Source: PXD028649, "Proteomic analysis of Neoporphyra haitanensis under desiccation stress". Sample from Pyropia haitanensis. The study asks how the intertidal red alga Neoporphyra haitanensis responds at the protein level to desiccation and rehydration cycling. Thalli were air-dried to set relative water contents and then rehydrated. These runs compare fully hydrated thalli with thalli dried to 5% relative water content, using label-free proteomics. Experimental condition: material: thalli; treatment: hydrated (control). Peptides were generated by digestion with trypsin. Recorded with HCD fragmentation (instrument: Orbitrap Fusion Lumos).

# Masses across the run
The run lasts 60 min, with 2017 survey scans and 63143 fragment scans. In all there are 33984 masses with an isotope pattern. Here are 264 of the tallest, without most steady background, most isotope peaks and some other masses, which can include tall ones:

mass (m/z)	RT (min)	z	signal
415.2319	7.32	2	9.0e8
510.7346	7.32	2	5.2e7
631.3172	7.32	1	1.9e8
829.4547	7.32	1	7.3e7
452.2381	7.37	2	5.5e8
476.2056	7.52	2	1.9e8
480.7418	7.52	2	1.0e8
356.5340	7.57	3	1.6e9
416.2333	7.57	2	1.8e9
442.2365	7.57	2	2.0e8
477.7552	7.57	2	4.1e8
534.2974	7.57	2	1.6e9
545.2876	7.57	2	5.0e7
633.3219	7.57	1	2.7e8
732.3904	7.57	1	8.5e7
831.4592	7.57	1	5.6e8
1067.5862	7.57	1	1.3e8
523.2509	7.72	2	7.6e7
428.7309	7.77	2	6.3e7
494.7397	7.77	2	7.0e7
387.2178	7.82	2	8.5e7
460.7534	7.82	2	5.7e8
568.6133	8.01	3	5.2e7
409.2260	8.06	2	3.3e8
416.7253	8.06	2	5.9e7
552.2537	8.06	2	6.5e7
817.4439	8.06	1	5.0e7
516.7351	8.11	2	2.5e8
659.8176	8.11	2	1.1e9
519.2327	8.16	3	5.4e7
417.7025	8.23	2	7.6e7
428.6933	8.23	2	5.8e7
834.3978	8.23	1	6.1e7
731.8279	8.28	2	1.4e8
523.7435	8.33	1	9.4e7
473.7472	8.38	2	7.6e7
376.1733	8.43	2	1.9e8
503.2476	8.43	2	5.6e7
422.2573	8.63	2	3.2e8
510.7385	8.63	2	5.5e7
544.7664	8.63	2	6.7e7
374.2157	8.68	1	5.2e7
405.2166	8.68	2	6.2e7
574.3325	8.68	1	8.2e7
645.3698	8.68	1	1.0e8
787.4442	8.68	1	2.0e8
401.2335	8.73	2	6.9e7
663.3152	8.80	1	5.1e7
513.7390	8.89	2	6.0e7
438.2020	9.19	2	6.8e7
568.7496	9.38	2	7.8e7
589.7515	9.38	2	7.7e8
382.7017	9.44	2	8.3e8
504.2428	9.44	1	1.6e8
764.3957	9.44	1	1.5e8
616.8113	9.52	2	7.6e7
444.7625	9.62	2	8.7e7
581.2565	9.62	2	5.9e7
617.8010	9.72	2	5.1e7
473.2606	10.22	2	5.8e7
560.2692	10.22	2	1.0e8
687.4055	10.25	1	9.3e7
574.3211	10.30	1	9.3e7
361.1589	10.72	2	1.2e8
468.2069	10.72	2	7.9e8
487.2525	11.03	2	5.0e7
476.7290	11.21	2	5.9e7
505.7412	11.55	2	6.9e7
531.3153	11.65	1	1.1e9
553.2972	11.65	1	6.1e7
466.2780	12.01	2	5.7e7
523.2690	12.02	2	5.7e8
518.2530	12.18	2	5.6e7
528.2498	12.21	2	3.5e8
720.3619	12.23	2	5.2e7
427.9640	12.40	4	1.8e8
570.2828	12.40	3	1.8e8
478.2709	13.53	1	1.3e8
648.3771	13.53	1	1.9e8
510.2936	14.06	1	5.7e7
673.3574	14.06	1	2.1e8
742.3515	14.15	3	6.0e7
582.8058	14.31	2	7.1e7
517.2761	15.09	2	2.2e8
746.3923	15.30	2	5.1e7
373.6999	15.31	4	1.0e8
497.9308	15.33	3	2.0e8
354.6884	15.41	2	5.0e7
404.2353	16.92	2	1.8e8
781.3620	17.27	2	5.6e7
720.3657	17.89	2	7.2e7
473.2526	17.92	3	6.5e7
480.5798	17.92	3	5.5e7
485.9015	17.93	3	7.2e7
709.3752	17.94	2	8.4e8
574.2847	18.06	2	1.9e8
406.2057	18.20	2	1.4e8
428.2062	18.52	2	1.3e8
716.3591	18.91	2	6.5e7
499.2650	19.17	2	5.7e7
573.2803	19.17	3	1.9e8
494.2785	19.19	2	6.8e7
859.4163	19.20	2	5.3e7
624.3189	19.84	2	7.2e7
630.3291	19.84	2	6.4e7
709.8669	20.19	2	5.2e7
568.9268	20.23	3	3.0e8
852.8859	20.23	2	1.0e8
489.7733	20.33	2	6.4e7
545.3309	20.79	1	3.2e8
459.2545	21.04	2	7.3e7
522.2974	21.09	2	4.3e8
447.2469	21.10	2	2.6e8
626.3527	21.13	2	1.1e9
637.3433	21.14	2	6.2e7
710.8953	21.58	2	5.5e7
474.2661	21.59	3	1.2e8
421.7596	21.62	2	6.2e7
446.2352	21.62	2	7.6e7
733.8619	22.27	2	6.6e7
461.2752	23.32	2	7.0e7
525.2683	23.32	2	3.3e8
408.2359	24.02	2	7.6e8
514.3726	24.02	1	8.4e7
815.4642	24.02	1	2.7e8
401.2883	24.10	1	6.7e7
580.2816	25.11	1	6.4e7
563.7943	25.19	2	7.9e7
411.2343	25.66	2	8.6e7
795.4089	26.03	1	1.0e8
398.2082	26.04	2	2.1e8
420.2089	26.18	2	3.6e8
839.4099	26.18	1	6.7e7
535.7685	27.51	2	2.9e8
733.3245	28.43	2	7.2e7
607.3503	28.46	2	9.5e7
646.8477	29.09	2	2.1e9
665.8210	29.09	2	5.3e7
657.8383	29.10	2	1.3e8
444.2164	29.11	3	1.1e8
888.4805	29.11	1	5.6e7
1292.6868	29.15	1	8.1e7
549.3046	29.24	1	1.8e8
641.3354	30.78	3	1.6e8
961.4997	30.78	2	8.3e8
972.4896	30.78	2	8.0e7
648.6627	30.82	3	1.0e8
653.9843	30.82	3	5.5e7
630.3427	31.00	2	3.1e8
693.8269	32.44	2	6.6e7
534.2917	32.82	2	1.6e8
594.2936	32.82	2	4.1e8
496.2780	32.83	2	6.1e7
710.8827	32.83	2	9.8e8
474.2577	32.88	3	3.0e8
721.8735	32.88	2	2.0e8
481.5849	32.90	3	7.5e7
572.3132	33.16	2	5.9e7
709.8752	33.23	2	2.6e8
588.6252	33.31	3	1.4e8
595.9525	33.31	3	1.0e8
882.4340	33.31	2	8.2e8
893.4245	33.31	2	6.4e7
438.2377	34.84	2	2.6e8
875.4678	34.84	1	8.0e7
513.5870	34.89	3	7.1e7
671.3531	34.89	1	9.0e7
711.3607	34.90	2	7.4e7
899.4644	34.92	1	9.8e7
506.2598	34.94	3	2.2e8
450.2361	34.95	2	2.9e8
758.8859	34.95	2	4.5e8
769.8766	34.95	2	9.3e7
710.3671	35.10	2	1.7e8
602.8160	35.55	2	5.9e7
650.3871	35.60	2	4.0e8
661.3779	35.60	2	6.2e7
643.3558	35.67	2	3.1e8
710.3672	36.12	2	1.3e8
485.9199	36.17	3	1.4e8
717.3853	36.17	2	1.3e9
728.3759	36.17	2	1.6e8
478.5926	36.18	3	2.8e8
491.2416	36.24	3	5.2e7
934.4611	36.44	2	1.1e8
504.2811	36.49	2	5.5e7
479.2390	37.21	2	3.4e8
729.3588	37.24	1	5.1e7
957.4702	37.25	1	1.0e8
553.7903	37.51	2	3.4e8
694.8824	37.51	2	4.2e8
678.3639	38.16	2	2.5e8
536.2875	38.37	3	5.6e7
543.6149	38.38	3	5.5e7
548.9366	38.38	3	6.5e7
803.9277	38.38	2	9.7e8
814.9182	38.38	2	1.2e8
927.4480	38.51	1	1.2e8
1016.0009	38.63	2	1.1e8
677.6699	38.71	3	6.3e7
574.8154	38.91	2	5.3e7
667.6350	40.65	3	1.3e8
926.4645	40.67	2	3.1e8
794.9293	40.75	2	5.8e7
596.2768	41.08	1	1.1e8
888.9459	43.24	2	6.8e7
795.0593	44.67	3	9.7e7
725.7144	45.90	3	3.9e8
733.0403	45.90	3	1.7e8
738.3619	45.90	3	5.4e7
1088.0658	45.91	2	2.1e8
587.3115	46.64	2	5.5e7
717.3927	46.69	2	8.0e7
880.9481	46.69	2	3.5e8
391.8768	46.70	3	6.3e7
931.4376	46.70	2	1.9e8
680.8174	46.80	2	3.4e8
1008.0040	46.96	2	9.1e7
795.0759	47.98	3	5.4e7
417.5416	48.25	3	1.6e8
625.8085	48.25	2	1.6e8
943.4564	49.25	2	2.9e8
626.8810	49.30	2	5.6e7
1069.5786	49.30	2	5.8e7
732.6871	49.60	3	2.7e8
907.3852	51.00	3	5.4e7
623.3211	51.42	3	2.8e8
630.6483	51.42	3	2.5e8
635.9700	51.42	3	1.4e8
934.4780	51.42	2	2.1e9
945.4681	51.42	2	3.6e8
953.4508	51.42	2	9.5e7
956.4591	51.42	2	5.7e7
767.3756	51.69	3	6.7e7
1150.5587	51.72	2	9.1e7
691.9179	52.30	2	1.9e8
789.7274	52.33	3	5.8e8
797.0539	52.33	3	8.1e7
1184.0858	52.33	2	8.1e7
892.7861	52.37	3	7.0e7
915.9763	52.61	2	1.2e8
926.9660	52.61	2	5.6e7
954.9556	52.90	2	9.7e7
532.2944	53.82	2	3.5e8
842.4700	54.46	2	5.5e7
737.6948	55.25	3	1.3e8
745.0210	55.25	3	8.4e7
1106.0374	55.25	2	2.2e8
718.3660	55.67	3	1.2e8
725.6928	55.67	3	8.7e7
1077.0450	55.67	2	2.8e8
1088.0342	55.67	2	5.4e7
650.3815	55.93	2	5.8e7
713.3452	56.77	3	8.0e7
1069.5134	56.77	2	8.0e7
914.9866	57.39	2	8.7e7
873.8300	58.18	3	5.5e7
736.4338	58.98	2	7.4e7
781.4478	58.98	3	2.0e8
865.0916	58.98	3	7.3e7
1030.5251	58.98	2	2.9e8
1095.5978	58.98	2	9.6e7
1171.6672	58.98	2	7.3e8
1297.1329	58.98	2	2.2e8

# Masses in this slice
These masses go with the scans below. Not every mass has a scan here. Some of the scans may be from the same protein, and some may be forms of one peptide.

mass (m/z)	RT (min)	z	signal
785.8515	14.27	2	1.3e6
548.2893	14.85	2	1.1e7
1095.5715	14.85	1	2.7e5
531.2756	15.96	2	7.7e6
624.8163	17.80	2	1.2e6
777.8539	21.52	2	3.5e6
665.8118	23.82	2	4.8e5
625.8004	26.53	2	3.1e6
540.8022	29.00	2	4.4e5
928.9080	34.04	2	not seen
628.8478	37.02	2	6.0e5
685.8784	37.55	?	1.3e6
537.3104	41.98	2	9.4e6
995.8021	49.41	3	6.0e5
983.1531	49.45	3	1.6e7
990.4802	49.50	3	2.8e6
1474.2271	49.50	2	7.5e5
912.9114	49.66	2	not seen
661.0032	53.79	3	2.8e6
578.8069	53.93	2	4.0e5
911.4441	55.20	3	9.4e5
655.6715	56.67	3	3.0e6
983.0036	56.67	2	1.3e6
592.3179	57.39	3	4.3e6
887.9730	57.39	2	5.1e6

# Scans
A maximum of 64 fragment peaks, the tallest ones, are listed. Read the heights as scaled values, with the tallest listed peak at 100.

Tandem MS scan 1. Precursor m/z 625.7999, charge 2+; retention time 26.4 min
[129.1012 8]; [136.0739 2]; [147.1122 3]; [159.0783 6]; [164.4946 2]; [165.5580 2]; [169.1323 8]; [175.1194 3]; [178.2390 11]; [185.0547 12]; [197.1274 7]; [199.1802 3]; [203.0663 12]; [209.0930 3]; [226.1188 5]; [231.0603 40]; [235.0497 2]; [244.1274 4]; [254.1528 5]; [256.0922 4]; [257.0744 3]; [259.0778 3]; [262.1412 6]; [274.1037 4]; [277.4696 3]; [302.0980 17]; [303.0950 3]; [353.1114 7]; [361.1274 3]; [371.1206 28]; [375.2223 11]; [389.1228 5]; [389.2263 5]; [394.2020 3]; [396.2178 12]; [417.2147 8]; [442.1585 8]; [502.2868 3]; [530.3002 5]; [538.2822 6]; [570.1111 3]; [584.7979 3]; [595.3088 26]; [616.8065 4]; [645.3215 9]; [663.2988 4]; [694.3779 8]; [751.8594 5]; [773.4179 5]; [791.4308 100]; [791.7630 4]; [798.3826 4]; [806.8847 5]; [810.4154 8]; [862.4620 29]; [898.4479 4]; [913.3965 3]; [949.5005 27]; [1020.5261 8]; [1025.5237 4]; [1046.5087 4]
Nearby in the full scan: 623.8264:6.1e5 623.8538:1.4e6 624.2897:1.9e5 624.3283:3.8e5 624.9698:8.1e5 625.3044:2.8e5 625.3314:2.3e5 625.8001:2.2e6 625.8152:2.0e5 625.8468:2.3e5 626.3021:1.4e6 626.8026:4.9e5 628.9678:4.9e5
Rank 1: DDASAPVGYLDK (prob. 0.99)
Source protein: Uncharacterized protein (I4F81_008804, A0ACC3C8I0, Pyropia yezoensis)
Fragment assignments:
129.1012	y1-H2O
136.0739	imm Y
147.1122	y1
169.1323	internal-PV-CO
197.1274	internal-PV
203.0663	a2
231.0603	b2
244.1274	y2-H2O
262.1412	y2
274.1037	a3
302.0980	b3
371.1206	b4-H2O
375.2223	y3
389.1228	b4
396.2178	y7++
417.2147	internal-PVGY
442.1585	b5-H2O
538.2822	y4
595.3088	y5
645.3215	internal-PVGYLD
694.3779	y6
773.4179	y7-H2O
791.4308	y7
862.4620	y8
949.5005	y9
1020.5261	y10

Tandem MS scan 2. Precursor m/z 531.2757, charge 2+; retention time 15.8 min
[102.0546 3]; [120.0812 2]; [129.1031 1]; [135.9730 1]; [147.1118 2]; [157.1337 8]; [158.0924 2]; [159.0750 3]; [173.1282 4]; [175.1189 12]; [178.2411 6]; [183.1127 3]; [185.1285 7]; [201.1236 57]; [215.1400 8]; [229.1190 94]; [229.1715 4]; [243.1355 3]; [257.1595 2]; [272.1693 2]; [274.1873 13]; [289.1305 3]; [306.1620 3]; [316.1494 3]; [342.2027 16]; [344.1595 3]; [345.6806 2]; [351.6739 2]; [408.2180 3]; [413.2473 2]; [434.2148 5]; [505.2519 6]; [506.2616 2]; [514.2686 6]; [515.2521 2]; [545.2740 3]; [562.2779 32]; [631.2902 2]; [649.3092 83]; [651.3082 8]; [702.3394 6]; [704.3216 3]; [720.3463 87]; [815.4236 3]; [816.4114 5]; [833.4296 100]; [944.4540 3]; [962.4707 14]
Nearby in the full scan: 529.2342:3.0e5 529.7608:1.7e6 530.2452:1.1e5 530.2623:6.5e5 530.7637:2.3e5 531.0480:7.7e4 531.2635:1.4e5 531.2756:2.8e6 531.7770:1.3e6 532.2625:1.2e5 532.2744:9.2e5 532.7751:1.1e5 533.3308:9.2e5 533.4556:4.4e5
Rank 1: VELASGAQMR (prob. 0.99)
Source protein: Uncharacterized protein (I4F81_005570, A0ACC3BYQ3, Pyropia yezoensis)
Fragment assignments:
102.0546	imm E
157.1337	internal-LA-CO
158.0924	y1-NH3
159.0750	internal-AS
175.1189	y1
185.1285	internal-LA
201.1236	a2
215.1400	internal-EL-CO
229.1190	b2
243.1355	internal-EL
289.1305	y2-NH3
306.1620	y2
316.1494	y6-H2O++
342.2027	b3
344.1595	internal-SGAQ
351.6739	y7-H2O++
408.2180	y8-H2O++
434.2148	y3
505.2519	y4
562.2779	y5
631.2902	y6-H2O
649.3092	y6
702.3394	y7-H2O
720.3463	y7
815.4236	y8-H2O
816.4114	y8-NH3
833.4296	y8
944.4540	y9-H2O
962.4707	y9

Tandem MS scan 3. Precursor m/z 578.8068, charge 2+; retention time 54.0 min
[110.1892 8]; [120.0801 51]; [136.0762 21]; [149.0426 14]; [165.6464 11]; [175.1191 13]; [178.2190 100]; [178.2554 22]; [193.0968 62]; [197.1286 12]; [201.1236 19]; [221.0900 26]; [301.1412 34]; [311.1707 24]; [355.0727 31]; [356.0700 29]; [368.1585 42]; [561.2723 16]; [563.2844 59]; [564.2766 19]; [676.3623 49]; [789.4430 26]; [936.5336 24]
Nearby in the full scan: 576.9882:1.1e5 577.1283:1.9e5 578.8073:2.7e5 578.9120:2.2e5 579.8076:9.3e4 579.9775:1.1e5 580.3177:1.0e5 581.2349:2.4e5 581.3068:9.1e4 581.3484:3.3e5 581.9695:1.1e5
Rank 1: GYFLIGPFDK (prob. 0.80)
Source protein: Photosystem I reaction center subunit XI (psaL, M9PQN2, Pyropia haitanensis), if the peptide is right
Fragment assignments:
120.0801	imm F
136.0762	imm Y
193.0968	a2
221.0900	b2
368.1585	b3
563.2844	y5
676.3623	y6
789.4430	y7
936.5336	y8

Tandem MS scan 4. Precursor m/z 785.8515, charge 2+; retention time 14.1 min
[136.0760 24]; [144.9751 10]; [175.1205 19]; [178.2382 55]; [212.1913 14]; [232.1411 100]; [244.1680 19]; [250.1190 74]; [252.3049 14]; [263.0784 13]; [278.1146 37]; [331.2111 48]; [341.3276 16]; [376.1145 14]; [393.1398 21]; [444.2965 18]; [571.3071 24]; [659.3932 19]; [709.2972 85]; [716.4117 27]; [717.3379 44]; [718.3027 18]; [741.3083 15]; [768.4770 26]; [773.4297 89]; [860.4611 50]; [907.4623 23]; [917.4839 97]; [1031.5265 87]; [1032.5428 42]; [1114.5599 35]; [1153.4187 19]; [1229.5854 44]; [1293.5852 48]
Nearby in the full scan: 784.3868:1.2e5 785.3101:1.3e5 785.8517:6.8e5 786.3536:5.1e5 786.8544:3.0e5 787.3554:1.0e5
Rank 1: GGYDM[Oxidation]NGSGGNTLVGR (prob. 0.99)
Source protein: Uncharacterized protein (I4F81_005570, A0ACC3BYQ3, Pyropia yezoensis)
Fragment assignments:
136.0760	imm Y
175.1205	y1
232.1411	y2
250.1190	a3
278.1146	b3
331.2111	y3
393.1398	b4
444.2965	y4
659.3932	y6
716.4117	y7
773.4297	y8
860.4611	y9
917.4839	y10
1031.5265	y11
1114.5599	y12-CH4SO
1229.5854	y13-CH4SO
1293.5852	y13

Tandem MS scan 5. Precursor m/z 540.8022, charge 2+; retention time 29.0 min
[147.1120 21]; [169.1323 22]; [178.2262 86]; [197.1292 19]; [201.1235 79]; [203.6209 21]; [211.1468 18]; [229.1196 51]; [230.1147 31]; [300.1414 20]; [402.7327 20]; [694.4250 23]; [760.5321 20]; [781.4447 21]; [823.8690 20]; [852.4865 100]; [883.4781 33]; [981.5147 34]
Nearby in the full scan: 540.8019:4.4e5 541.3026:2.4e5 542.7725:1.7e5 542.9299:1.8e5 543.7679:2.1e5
Rank 1: VEASSYALLK (prob. 0.95)
Source protein: Uncharacterized protein (I4F81_009488, A0ACC3CB32, Pyropia yezoensis)
Fragment assignments:
147.1120	y1
201.1235	a2
229.1196	b2
694.4250	y6
781.4447	y7
852.4865	y8
981.5147	y9

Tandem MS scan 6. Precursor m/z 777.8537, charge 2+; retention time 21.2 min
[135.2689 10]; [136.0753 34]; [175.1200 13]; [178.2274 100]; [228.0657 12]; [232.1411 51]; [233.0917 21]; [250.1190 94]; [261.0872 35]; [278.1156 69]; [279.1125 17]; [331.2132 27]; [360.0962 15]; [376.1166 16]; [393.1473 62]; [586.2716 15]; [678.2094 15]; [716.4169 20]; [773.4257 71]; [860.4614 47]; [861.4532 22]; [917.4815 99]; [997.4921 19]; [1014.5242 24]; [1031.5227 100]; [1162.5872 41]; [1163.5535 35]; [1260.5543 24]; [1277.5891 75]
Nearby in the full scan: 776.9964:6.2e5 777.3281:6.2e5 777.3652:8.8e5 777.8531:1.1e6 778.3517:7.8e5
Compared with scan 4, this peptide measures about 16.00 Da lighter. The peaks in common include scan 4's y1, y2, y3, y7, y8, y9, y10 and y11. Moved by the same mass: that scan's y13 to 1277.5891.
Rank 1: GGYDMNGSGGNTLVGR (prob. 0.99)
Source protein: Uncharacterized protein (I4F81_005570, A0ACC3BYQ3, Pyropia yezoensis)
Fragment assignments:
136.0753	imm Y
175.1200	y1
232.1411	y2
250.1190	a3
278.1156	b3
331.2132	y3
393.1473	b4
678.2094	b7-NH3
716.4169	y7
773.4257	y8
860.4614	y9
917.4815	y10
1031.5227	y11
1260.5543	y13-NH3
1277.5891	y13

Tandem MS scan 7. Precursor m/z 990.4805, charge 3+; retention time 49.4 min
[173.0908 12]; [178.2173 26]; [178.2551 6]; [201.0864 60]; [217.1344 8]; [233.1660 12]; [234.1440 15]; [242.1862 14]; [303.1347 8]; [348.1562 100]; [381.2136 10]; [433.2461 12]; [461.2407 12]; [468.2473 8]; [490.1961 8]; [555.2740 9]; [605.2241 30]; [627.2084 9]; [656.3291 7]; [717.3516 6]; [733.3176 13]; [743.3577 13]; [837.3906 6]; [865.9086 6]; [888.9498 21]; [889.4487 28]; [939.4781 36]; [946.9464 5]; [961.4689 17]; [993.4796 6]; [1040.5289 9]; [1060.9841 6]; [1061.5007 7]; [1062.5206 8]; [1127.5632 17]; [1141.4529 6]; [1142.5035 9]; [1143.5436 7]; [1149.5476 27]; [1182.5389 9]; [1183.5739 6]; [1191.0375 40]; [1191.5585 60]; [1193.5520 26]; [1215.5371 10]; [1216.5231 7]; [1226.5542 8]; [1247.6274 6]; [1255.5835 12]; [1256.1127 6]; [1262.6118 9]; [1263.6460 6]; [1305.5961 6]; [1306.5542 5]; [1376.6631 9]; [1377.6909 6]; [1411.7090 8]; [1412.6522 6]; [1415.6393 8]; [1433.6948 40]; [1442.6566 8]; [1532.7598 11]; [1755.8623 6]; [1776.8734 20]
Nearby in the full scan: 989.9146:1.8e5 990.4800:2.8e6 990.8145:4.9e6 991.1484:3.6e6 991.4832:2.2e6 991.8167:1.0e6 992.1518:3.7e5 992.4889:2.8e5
Rank 1: unidentified

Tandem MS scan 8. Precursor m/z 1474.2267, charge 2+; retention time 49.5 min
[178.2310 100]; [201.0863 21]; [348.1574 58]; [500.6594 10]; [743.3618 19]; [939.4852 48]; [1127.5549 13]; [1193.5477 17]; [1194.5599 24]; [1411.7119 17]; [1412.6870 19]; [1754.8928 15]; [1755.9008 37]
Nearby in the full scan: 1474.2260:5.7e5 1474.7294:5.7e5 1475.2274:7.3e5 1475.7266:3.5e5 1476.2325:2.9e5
Rank 1: AEFIKPYNDDPFVGNLSTPVSTSSFSK (prob. 0.90)
Source protein: Photosystem I reaction center subunit XI (psaL, M9PQN2, Pyropia haitanensis)
Fragment assignments:
201.0863	b2
348.1574	b3
743.3618	y7
939.4852	y9
1127.5549	y11
1193.5477	b10
1194.5599	b10 isotope
1411.7119	y14
1754.8928	y17

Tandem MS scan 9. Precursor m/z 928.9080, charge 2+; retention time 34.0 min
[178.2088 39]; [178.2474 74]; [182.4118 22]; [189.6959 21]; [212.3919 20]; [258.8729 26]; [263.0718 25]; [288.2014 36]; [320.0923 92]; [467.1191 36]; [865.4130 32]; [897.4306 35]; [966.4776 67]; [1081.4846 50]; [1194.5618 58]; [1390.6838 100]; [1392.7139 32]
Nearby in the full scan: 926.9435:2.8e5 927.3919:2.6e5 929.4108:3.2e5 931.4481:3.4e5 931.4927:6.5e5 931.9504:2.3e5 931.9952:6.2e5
Rank 1: DM[Oxidation]GM[Oxidation]PVLDSPEYSDLR (prob. 0.90)
Source protein: Uncharacterized protein (I4F81_011779, A0ACC3CHP8, Pyropia yezoensis)
Fragment assignments:
263.0718	b2
288.2014	y2
320.0923	b3
467.1191	b4
1081.4846	y9
1194.5618	y10
1390.6838	y12

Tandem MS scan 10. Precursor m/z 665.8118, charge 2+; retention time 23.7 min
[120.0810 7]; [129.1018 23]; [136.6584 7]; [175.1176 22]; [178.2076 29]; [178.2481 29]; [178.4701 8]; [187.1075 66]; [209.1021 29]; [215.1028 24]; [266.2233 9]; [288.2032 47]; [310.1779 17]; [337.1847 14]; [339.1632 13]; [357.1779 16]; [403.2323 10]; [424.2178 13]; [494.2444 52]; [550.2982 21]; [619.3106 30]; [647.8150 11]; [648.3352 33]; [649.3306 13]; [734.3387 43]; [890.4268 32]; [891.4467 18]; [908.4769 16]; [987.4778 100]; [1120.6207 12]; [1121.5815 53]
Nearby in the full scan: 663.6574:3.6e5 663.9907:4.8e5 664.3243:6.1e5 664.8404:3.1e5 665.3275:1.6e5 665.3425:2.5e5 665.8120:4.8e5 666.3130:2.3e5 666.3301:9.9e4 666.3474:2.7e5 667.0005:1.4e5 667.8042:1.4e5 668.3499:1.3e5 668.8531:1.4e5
Rank 1: DVEPGVDTDDLR (prob. 0.99)
Source protein: Uncharacterized protein (I4F81_009488, A0ACC3CB32, Pyropia yezoensis)
Fragment assignments:
175.1176	y1
187.1075	a2
215.1028	b2
288.2032	y2
403.2323	y3
494.2444	y9++
619.3106	y5
734.3387	y6
890.4268	y8
987.4778	y9

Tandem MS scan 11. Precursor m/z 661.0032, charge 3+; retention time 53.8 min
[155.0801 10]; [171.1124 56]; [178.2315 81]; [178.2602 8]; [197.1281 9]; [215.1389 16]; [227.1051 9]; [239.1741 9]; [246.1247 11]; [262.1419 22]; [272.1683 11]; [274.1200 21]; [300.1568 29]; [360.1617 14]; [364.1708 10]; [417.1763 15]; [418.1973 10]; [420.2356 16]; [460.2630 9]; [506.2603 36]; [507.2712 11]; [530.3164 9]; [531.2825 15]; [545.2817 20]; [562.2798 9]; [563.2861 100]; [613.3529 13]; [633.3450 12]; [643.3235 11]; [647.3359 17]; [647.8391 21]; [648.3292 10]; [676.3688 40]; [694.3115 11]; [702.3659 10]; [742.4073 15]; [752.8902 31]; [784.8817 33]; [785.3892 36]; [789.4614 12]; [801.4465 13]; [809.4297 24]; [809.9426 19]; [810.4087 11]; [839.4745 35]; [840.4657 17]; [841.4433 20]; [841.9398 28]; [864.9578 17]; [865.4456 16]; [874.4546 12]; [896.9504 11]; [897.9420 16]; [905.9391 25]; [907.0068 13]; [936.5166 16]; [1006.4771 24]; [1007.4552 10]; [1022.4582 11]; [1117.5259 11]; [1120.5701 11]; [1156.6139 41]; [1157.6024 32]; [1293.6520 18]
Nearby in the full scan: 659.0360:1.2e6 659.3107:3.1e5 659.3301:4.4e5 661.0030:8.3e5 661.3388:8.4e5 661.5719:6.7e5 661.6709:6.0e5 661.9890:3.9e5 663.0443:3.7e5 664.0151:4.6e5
Rank 1: GLEIGM[Oxidation]AHGYFLIGPFDK (prob. 0.99)
Source protein: Photosystem I reaction center subunit XI (psaL, M9PQN2, Pyropia haitanensis)
Fragment assignments:
171.1124	b2
262.1419	y2
300.1568	b3
417.1763	internal-GPFD
506.2603	y4
545.2817	y5-H2O
563.2861	y5
647.3359	y11++
647.8391	y11++ isotope
676.3688	y6
784.8817	y14++
785.3892	y14++ isotope
789.4614	y7
896.9504	y16-H2O++
905.9391	y16++
936.5166	y8
1156.6139	y10
1293.6520	y11

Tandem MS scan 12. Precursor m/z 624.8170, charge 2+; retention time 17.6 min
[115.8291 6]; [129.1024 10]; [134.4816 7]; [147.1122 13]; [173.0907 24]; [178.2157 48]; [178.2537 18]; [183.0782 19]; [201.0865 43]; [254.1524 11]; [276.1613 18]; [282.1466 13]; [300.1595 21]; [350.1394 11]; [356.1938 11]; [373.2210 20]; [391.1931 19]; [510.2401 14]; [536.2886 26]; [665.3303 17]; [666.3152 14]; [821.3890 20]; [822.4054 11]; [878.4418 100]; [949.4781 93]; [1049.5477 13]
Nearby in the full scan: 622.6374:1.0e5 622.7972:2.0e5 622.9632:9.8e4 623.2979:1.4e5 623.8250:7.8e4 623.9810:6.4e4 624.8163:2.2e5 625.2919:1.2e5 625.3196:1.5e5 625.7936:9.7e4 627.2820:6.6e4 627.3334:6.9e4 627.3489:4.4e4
Rank 1: EAVAGGVEYPTR (prob. 0.99)
Source protein: Uncharacterized protein (I4F81_002965, A0ACC3BSH6, Pyropia yezoensis)
Fragment assignments:
173.0907	a2
183.0782	b2-H2O
201.0865	b2
276.1613	y2
282.1466	b3-H2O
300.1595	b3
356.1938	y3-NH3
373.2210	y3
536.2886	y4
665.3303	y5
878.4418	y8
949.4781	y9

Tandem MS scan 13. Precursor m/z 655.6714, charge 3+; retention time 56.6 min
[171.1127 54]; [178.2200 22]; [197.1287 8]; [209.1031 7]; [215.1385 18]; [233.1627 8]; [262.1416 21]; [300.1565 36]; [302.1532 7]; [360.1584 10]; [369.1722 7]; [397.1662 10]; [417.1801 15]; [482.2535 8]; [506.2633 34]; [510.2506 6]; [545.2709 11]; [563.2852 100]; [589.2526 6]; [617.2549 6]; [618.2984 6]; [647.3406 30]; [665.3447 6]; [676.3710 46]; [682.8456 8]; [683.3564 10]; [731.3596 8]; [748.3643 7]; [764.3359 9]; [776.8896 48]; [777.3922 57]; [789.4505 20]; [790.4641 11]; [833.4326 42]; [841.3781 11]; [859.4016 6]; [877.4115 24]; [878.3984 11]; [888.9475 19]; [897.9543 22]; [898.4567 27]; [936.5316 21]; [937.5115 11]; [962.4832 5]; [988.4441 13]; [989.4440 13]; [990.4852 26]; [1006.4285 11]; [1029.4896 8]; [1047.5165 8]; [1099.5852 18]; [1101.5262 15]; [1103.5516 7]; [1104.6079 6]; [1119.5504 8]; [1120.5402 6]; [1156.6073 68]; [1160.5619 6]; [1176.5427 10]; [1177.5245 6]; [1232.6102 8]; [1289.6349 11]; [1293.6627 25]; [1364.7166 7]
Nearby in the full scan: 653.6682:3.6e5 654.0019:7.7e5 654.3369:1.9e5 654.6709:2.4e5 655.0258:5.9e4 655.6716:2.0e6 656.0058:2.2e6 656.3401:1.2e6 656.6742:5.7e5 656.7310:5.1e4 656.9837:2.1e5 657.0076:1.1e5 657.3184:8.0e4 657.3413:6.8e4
Compared with scan 11, the neutral mass is about 16.00 Da lighter. Recurring here: that scan's y4, y5, y6, y7, y8, y10, y11 and y11++. Moved by the same mass, divided by the ion's charge: that scan's y14++ to 776.8896, y16++ to 897.9543.
Rank 1: GLEIGMAHGYFLIGPFDK (prob. 0.99)
Source protein: Photosystem I reaction center subunit XI (psaL, M9PQN2, Pyropia haitanensis)
Fragment assignments:
171.1127	b2
209.1031	internal-AH
262.1416	y2
300.1565	b3
302.1532	internal-IGM
360.1584	internal-PFD
397.1662	internal-GMAH
417.1801	internal-GPFD
506.2633	y4
545.2709	y5-H2O
563.2852	y5
647.3406	y11++
676.3710	y6
682.8456	y12++
748.3643	y13++
776.8896	y14++
777.3922	y14++ isotope
789.4505	y7
833.4326	y15++
888.9475	y16-H2O++
897.9543	y16++
898.4567	y16++ isotope
936.5316	y8
1029.4896	b10
1099.5852	y9
1156.6073	y10
1176.5427	b11
1289.6349	b12
1293.6627	y11
1364.7166	y12

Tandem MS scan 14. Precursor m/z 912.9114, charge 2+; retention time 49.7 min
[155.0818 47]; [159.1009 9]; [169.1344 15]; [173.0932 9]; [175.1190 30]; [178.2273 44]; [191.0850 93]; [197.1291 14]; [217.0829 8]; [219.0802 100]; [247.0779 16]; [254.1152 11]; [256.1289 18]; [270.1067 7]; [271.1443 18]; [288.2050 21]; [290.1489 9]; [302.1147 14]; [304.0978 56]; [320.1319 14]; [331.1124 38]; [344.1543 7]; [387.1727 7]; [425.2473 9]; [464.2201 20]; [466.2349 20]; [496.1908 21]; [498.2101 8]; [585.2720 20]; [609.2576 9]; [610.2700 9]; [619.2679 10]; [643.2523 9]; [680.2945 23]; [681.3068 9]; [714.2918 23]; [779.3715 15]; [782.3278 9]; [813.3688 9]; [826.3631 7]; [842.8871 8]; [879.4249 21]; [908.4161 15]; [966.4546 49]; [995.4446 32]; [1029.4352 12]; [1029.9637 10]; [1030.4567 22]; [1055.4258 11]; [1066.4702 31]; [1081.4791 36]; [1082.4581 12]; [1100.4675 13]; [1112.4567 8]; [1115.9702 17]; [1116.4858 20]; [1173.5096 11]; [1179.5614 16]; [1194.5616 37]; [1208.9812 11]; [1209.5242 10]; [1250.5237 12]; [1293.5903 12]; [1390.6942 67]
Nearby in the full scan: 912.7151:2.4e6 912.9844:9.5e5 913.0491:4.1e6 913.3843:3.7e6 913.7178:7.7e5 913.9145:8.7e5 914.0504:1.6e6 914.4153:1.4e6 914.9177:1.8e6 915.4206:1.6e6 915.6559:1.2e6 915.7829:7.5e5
Against scan 9, the neutral mass is about 31.99 Da lighter. The peaks in common include scan 9's y2, y9, y10 and y12.
Rank 1: DMGMPVLDSPEYSDLR (prob. 0.99)
Source protein: Uncharacterized protein (I4F81_011779, A0ACC3CHP8, Pyropia yezoensis)
Fragment assignments:
175.1190	y1
219.0802	a2
247.0779	b2
288.2050	y2
304.0978	b3
879.4249	y7
966.4546	y8
1081.4791	y9
1194.5616	y10
1390.6942	y12

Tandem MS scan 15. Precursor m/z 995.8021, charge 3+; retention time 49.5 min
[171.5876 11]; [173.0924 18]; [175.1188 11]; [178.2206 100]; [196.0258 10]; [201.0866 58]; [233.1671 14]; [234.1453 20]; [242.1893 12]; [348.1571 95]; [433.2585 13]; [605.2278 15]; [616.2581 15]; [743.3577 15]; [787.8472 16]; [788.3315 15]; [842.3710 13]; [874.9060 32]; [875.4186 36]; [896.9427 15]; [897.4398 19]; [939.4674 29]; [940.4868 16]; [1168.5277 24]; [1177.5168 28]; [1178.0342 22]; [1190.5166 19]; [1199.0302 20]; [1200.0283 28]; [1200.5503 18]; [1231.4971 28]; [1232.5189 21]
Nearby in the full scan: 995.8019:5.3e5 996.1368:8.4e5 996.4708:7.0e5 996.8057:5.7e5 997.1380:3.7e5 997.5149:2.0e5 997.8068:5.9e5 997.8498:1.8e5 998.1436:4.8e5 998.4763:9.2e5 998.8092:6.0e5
Rank 1: AEFIKPYNDDPFVGNLSTPVSTSSFSK, carrying a calcium ion in place of two protons (+37.947 Da) at an undetermined site (prob. 0.40)
Source protein: Photosystem I reaction center subunit XI (psaL, M9PQN2, Pyropia haitanensis), if the peptide is right
Fragment assignments:
173.0924	a2
201.0866	b2
234.1453	y2
348.1571	b3
616.2581	b10++
743.3577	y7
787.8472	b13++
939.4674	y9
1190.5166	y22-NH3++
1199.0302	y22++
1231.4971	b10

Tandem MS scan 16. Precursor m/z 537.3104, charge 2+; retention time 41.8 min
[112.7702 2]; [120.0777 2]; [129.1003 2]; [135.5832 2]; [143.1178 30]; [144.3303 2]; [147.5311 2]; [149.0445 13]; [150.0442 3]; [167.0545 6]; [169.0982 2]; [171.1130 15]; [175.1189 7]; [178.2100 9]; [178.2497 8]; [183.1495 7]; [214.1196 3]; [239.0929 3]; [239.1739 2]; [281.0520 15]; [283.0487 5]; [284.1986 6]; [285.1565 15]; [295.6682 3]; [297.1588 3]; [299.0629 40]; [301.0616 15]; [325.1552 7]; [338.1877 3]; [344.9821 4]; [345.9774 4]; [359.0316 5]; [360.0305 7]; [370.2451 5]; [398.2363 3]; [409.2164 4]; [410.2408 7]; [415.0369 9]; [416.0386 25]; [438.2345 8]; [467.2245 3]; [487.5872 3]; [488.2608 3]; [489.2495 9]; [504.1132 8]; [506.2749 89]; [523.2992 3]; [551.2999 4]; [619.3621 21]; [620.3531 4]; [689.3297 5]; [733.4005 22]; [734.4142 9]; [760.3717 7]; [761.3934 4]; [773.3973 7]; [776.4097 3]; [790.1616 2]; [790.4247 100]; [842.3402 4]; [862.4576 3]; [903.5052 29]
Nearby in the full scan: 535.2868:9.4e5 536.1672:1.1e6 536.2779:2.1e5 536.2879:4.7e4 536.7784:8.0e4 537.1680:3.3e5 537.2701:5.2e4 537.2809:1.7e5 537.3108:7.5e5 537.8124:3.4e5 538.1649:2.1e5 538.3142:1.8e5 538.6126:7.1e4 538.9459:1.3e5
Rank 1: GLLGNLPAYR (prob. 0.99)
Source protein: Photosystem I reaction center subunit XI (psaL, M9PQN2, Pyropia haitanensis)
Fragment assignments:
143.1178	a2
169.0982	internal-PA
171.1130	b2
175.1189	y1
284.1986	b3
285.1565	internal-LGN
338.1877	y2
409.2164	y3
438.2345	b5-NH3
488.2608	y4-H2O
489.2495	y4-NH3
506.2749	y4
619.3621	y5
733.4005	y6
773.3973	y7-NH3
790.4247	y7
903.5052	y8

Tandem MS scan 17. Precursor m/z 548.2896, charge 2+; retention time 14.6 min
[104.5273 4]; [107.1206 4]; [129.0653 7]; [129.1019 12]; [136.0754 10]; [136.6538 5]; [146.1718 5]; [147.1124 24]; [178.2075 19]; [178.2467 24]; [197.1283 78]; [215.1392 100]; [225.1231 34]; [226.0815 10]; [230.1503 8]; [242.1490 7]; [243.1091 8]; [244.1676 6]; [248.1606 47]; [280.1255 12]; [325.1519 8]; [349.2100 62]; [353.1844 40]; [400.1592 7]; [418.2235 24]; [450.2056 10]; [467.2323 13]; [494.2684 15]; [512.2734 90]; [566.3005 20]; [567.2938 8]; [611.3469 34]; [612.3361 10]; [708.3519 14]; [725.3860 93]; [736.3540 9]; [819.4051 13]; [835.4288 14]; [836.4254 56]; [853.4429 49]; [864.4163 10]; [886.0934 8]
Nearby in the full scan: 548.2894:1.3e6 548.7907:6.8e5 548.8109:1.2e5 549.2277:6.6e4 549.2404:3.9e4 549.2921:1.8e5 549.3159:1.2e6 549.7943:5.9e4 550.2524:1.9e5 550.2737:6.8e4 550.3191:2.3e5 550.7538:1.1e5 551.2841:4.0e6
Rank 1: ELQNVYTTK (prob. 0.99)
Source protein: Uncharacterized protein (I4F81_005570, A0ACC3BYQ3, Pyropia yezoensis)
Fragment assignments:
129.1019	y1-H2O
136.0754	imm Y
147.1124	y1
215.1392	a2
225.1231	b2-H2O
230.1503	y2-H2O
242.1490	internal-LQ
243.1091	internal-QN
248.1606	y2
349.2100	y3
353.1844	b3-H2O
418.2235	y7-H2O++
467.2323	b4-H2O
494.2684	y4-H2O
512.2734	y4
566.3005	b5-H2O
611.3469	y5
708.3519	y6-NH3
725.3860	y6
835.4288	y7-H2O
836.4254	y7-NH3
853.4429	y7

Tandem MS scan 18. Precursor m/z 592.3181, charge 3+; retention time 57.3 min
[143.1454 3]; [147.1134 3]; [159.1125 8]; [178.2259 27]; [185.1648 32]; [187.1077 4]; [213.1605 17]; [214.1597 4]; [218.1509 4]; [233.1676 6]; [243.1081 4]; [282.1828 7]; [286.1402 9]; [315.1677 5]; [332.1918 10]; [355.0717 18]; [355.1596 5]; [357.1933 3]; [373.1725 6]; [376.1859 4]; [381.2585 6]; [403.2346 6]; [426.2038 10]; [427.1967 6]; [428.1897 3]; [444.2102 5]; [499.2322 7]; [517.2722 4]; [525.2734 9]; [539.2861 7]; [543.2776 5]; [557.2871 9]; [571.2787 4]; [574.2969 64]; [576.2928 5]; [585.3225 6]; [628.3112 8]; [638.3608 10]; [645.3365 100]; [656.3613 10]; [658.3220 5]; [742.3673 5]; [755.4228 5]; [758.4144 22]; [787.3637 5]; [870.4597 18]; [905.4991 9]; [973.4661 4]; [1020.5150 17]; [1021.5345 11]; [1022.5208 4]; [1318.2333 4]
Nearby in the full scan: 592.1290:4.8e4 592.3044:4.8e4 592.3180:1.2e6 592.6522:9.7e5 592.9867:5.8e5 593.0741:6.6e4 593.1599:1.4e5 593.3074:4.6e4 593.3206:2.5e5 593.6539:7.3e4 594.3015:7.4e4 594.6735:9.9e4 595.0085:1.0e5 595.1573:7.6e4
Rank 1: IVSVADAVDFIAGNANAK (prob. 0.99)
Source protein: Uncharacterized protein (I4F81_008804, A0ACC3C8I0, Pyropia yezoensis)
Fragment assignments:
147.1134	y1
159.1125	internal-VS-CO
185.1648	a2
187.1077	internal-VS
213.1605	b2
218.1509	y2
243.1081	internal-AGN
282.1828	b3-H2O
286.1402	internal-VAD
315.1677	y3-NH3
332.1918	y3
373.1725	internal-SVAD
376.1859	internal-DFI
403.2346	y4
517.2722	y5
574.2969	y6
585.3225	b6
628.3112	y7-NH3
638.3608	b7-H2O
645.3365	y7
656.3613	b7
755.4228	b8
758.4144	y8
870.4597	b9
905.4991	y9
1020.5150	y10

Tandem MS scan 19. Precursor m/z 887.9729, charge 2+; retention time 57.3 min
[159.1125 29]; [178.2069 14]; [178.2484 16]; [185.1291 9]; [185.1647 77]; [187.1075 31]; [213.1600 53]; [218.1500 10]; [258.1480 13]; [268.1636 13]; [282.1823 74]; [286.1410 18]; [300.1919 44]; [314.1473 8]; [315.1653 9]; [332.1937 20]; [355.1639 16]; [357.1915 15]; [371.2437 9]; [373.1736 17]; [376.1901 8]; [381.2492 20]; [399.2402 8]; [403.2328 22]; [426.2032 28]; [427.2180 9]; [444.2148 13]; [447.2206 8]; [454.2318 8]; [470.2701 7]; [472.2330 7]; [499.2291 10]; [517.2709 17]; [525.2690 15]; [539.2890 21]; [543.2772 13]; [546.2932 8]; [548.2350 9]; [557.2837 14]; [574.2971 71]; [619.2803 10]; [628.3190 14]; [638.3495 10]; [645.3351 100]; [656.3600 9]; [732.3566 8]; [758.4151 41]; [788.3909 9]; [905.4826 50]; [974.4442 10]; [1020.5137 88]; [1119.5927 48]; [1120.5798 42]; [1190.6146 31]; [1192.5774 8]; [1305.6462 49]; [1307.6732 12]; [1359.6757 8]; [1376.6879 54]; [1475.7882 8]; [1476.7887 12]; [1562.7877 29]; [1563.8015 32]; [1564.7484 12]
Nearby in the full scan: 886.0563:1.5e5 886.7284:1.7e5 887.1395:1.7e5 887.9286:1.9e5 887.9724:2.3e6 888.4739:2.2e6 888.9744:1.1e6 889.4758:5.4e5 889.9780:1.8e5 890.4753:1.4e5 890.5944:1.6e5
The same neutral mass as scan 18, in a different charge state and at about the same time. The peaks in common include scan 18's y3, y4, y5, y6, y7, y8, y9 and y10.
Rank 1: IVSVADAVDFIAGNANAK (prob. 0.99)
Source protein: Uncharacterized protein (I4F81_008804, A0ACC3C8I0, Pyropia yezoensis)
Fragment assignments:
159.1125	internal-VS-CO
185.1291	internal-IA
185.1647	a2
187.1075	internal-VS
213.1600	b2
218.1500	y2
282.1823	b3-H2O
286.1410	internal-VAD
300.1919	b3
314.1473	internal-AGNA
315.1653	y3-NH3
332.1937	y3
373.1736	internal-SVAD
376.1901	internal-DFI
381.2492	b4-H2O
403.2328	y4
517.2709	y5
574.2971	y6
638.3495	b7-H2O
645.3351	y7
656.3600	b7
758.4151	y8
905.4826	y9
1020.5137	y10
1119.5927	y11
1190.6146	y12
1305.6462	y13
1359.6757	y14-NH3
1376.6879	y14
1562.7877	y16
1563.8015	y16 isotope

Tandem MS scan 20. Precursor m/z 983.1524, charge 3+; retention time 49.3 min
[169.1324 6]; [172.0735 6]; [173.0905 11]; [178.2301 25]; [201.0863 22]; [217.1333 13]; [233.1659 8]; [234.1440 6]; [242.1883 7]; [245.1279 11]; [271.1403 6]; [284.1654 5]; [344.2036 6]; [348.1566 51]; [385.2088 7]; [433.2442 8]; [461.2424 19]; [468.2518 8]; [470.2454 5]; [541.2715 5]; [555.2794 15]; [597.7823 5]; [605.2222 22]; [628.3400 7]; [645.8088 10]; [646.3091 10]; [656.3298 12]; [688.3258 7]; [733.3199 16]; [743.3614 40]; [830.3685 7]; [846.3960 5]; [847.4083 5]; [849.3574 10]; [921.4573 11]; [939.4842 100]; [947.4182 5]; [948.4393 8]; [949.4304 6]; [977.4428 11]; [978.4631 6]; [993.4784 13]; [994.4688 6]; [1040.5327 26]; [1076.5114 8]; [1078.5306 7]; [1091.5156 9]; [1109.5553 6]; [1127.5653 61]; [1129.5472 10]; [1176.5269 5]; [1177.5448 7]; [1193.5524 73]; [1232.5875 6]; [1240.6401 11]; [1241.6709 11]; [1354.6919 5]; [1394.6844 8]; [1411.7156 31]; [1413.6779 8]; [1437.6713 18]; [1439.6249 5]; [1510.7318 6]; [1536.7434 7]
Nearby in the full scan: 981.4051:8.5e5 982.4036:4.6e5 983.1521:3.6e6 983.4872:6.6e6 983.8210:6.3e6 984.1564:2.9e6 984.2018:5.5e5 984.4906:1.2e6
Same neutral mass as scan 8, at another charge and at about the same time. The peaks in common include scan 8's b2, b3, b10, y7, y9, y11 and y14.
Rank 1: AEFIKPYNDDPFVGNLSTPVSTSSFSK (prob. 0.99)
Source protein: Photosystem I reaction center subunit XI (psaL, M9PQN2, Pyropia haitanensis)
Fragment assignments:
172.0735	internal-GN
173.0905	a2
201.0863	b2
217.1333	internal-PF-CO
234.1440	y2
242.1883	internal-IK
245.1279	internal-PF
271.1403	internal-VGN
348.1566	b3
385.2088	internal-STPV
433.2442	a4
461.2424	b4
468.2518	y4
470.2454	y9++
555.2794	y5
605.2222	internal-PYNDD
645.8088	b11++
646.3091	b11++ isotope
656.3298	y6
743.3614	y7
939.4842	y9
1040.5327	y10
1078.5306	b9
1109.5553	y11-H2O
1127.5653	y11
1176.5269	b10-NH3
1193.5524	b10
1240.6401	y12
1354.6919	y13
1394.6844	y14-NH3
1411.7156	y14
1437.6713	b12
1536.7434	b13

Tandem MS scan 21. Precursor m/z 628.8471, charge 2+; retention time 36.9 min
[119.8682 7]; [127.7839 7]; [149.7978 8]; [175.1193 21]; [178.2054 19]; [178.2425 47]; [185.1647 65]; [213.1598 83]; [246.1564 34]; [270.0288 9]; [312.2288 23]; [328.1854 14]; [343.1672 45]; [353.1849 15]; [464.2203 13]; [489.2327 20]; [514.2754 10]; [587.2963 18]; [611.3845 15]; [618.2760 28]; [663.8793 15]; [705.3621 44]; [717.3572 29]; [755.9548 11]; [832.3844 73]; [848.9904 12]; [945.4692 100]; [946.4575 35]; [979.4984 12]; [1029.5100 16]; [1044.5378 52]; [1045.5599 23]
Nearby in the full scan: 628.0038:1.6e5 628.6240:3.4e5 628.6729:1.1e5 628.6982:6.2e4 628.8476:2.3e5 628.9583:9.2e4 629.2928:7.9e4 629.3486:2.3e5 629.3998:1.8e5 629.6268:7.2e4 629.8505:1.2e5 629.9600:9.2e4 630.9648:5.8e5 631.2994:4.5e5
Rank 1: VLVLDVEGADAR (prob. 0.99)
Source protein: Uncharacterized protein (I4F81_009488, A0ACC3CB32, Pyropia yezoensis)
Fragment assignments:
175.1193	y1
185.1647	a2
213.1598	b2
246.1564	y2
312.2288	b3
328.1854	internal-VLD
343.1672	y3-H2O
489.2327	y5
618.2760	y6
717.3572	y7
832.3844	y8
945.4692	y9
1044.5378	y10

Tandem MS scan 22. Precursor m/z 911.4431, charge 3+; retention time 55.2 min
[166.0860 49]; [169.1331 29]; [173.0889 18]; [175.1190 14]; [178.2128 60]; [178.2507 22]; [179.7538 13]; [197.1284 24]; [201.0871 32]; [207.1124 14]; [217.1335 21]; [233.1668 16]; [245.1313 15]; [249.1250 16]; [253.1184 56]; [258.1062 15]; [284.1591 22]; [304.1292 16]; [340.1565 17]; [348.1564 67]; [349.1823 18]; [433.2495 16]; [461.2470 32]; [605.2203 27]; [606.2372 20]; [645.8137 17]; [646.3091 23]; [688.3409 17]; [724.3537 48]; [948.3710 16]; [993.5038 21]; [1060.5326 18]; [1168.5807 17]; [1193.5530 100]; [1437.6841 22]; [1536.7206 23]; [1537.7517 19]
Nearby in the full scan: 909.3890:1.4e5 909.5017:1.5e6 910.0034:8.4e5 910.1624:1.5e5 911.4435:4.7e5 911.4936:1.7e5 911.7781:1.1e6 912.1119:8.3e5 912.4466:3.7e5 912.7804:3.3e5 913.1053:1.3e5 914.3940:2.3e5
Against scan 20, this peptide measures about 215.13 Da lighter. The peaks in common include scan 20's b2, b3, b4, b10, b11++, b12 and b13. Moved by the same mass: scan 20's y4 to 253.1184 (y2 here), y5 to 340.1565 (y3 here), y9 to 724.3537 (y7 here).
Rank 1: AEFIKPYNDDPFVGNLSTPVSTSSF (prob. 0.90)
Source protein: Photosystem I reaction center subunit XI (psaL, M9PQN2, Pyropia haitanensis)
Fragment assignments:
166.0860	y1
169.1331	internal-PV-CO
173.0889	a2
197.1284	internal-PV
201.0871	b2
217.1335	internal-PF-CO
245.1313	internal-PF
253.1184	y2
284.1591	internal-PVS
340.1565	y3
348.1564	b3
433.2495	a4
461.2470	b4
605.2203	internal-PYNDD
645.8137	b11++
724.3537	y7
1193.5530	b10
1437.6841	b12
1536.7206	b13

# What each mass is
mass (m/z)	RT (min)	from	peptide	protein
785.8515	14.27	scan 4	GGYDM[Oxidation]NGSGGNTLVGR	Uncharacterized protein (A0ACC3BYQ3)
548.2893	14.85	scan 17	ELQNVYTTK	Uncharacterized protein (A0ACC3BYQ3)
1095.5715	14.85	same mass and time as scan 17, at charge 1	ELQNVYTTK	Uncharacterized protein (A0ACC3BYQ3)
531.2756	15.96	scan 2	VELASGAQMR	Uncharacterized protein (A0ACC3BYQ3)
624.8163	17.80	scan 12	EAVAGGVEYPTR	Uncharacterized protein (A0ACC3BSH6)
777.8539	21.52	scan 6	GGYDMNGSGGNTLVGR	Uncharacterized protein (A0ACC3BYQ3)
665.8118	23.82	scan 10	DVEPGVDTDDLR	Uncharacterized protein (A0ACC3CB32)
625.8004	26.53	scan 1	DDASAPVGYLDK	Uncharacterized protein (A0ACC3C8I0)
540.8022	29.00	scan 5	VEASSYALLK	Uncharacterized protein (A0ACC3CB32)
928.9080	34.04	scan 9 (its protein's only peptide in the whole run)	DM[Oxidation]GM[Oxidation]PVLDSPEYSDLR	Uncharacterized protein (A0ACC3CHP8) (rests on one peptide)
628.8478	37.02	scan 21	VLVLDVEGADAR	Uncharacterized protein (A0ACC3CB32)
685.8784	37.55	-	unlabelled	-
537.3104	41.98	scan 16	GLLGNLPAYR	psaL
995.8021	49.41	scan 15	AEFIKPYNDDPFVGNLSTPVSTSSFSK with a calcium ion in place of two protons (+37.947 Da) (unlocalised) (only a guess)	psaL, if the peptide is right
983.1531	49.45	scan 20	AEFIKPYNDDPFVGNLSTPVSTSSFSK	psaL
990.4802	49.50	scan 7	unlabelled	-
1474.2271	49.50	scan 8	AEFIKPYNDDPFVGNLSTPVSTSSFSK	psaL
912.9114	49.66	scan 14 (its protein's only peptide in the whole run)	DMGMPVLDSPEYSDLR	Uncharacterized protein (A0ACC3CHP8) (rests on one peptide)
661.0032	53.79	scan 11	GLEIGM[Oxidation]AHGYFLIGPFDK	psaL
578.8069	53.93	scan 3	GYFLIGPFDK (uncertain)	psaL, if the peptide is right
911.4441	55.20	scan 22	AEFIKPYNDDPFVGNLSTPVSTSSF	psaL
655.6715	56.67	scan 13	GLEIGMAHGYFLIGPFDK	psaL
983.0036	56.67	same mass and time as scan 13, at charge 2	GLEIGMAHGYFLIGPFDK	psaL
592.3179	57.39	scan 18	IVSVADAVDFIAGNANAK	Uncharacterized protein (A0ACC3C8I0)
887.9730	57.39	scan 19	IVSVADAVDFIAGNANAK	Uncharacterized protein (A0ACC3C8I0)

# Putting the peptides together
- Scans 1, 18 and 19: 2 peptides of Uncharacterized protein (I4F81_008804, A0ACC3C8I0, Pyropia yezoensis). These scans cover residues 90-101 and 163-180 of its 180 residues.
- Scans 2, 4, 6 and 17: 3 peptides of Uncharacterized protein (I4F81_005570, A0ACC3BYQ3, Pyropia yezoensis). These scans cover residues 42-57, 88-96 and 120-129 of its 159 residues.
- Scans 5, 10 and 21: 3 peptides of Uncharacterized protein (I4F81_009488, A0ACC3CB32, Pyropia yezoensis). These scans cover residues 84-95, 131-140 and 166-177 of its 550 residues.
- Scans 8, 11, 13, 16, 20 and 22: 4 peptides of Photosystem I reaction center subunit XI (psaL, M9PQN2, Pyropia haitanensis). These scans cover residues 2-38 and 47-64 of its 153 residues. Scans 3 and 15 may belong here too.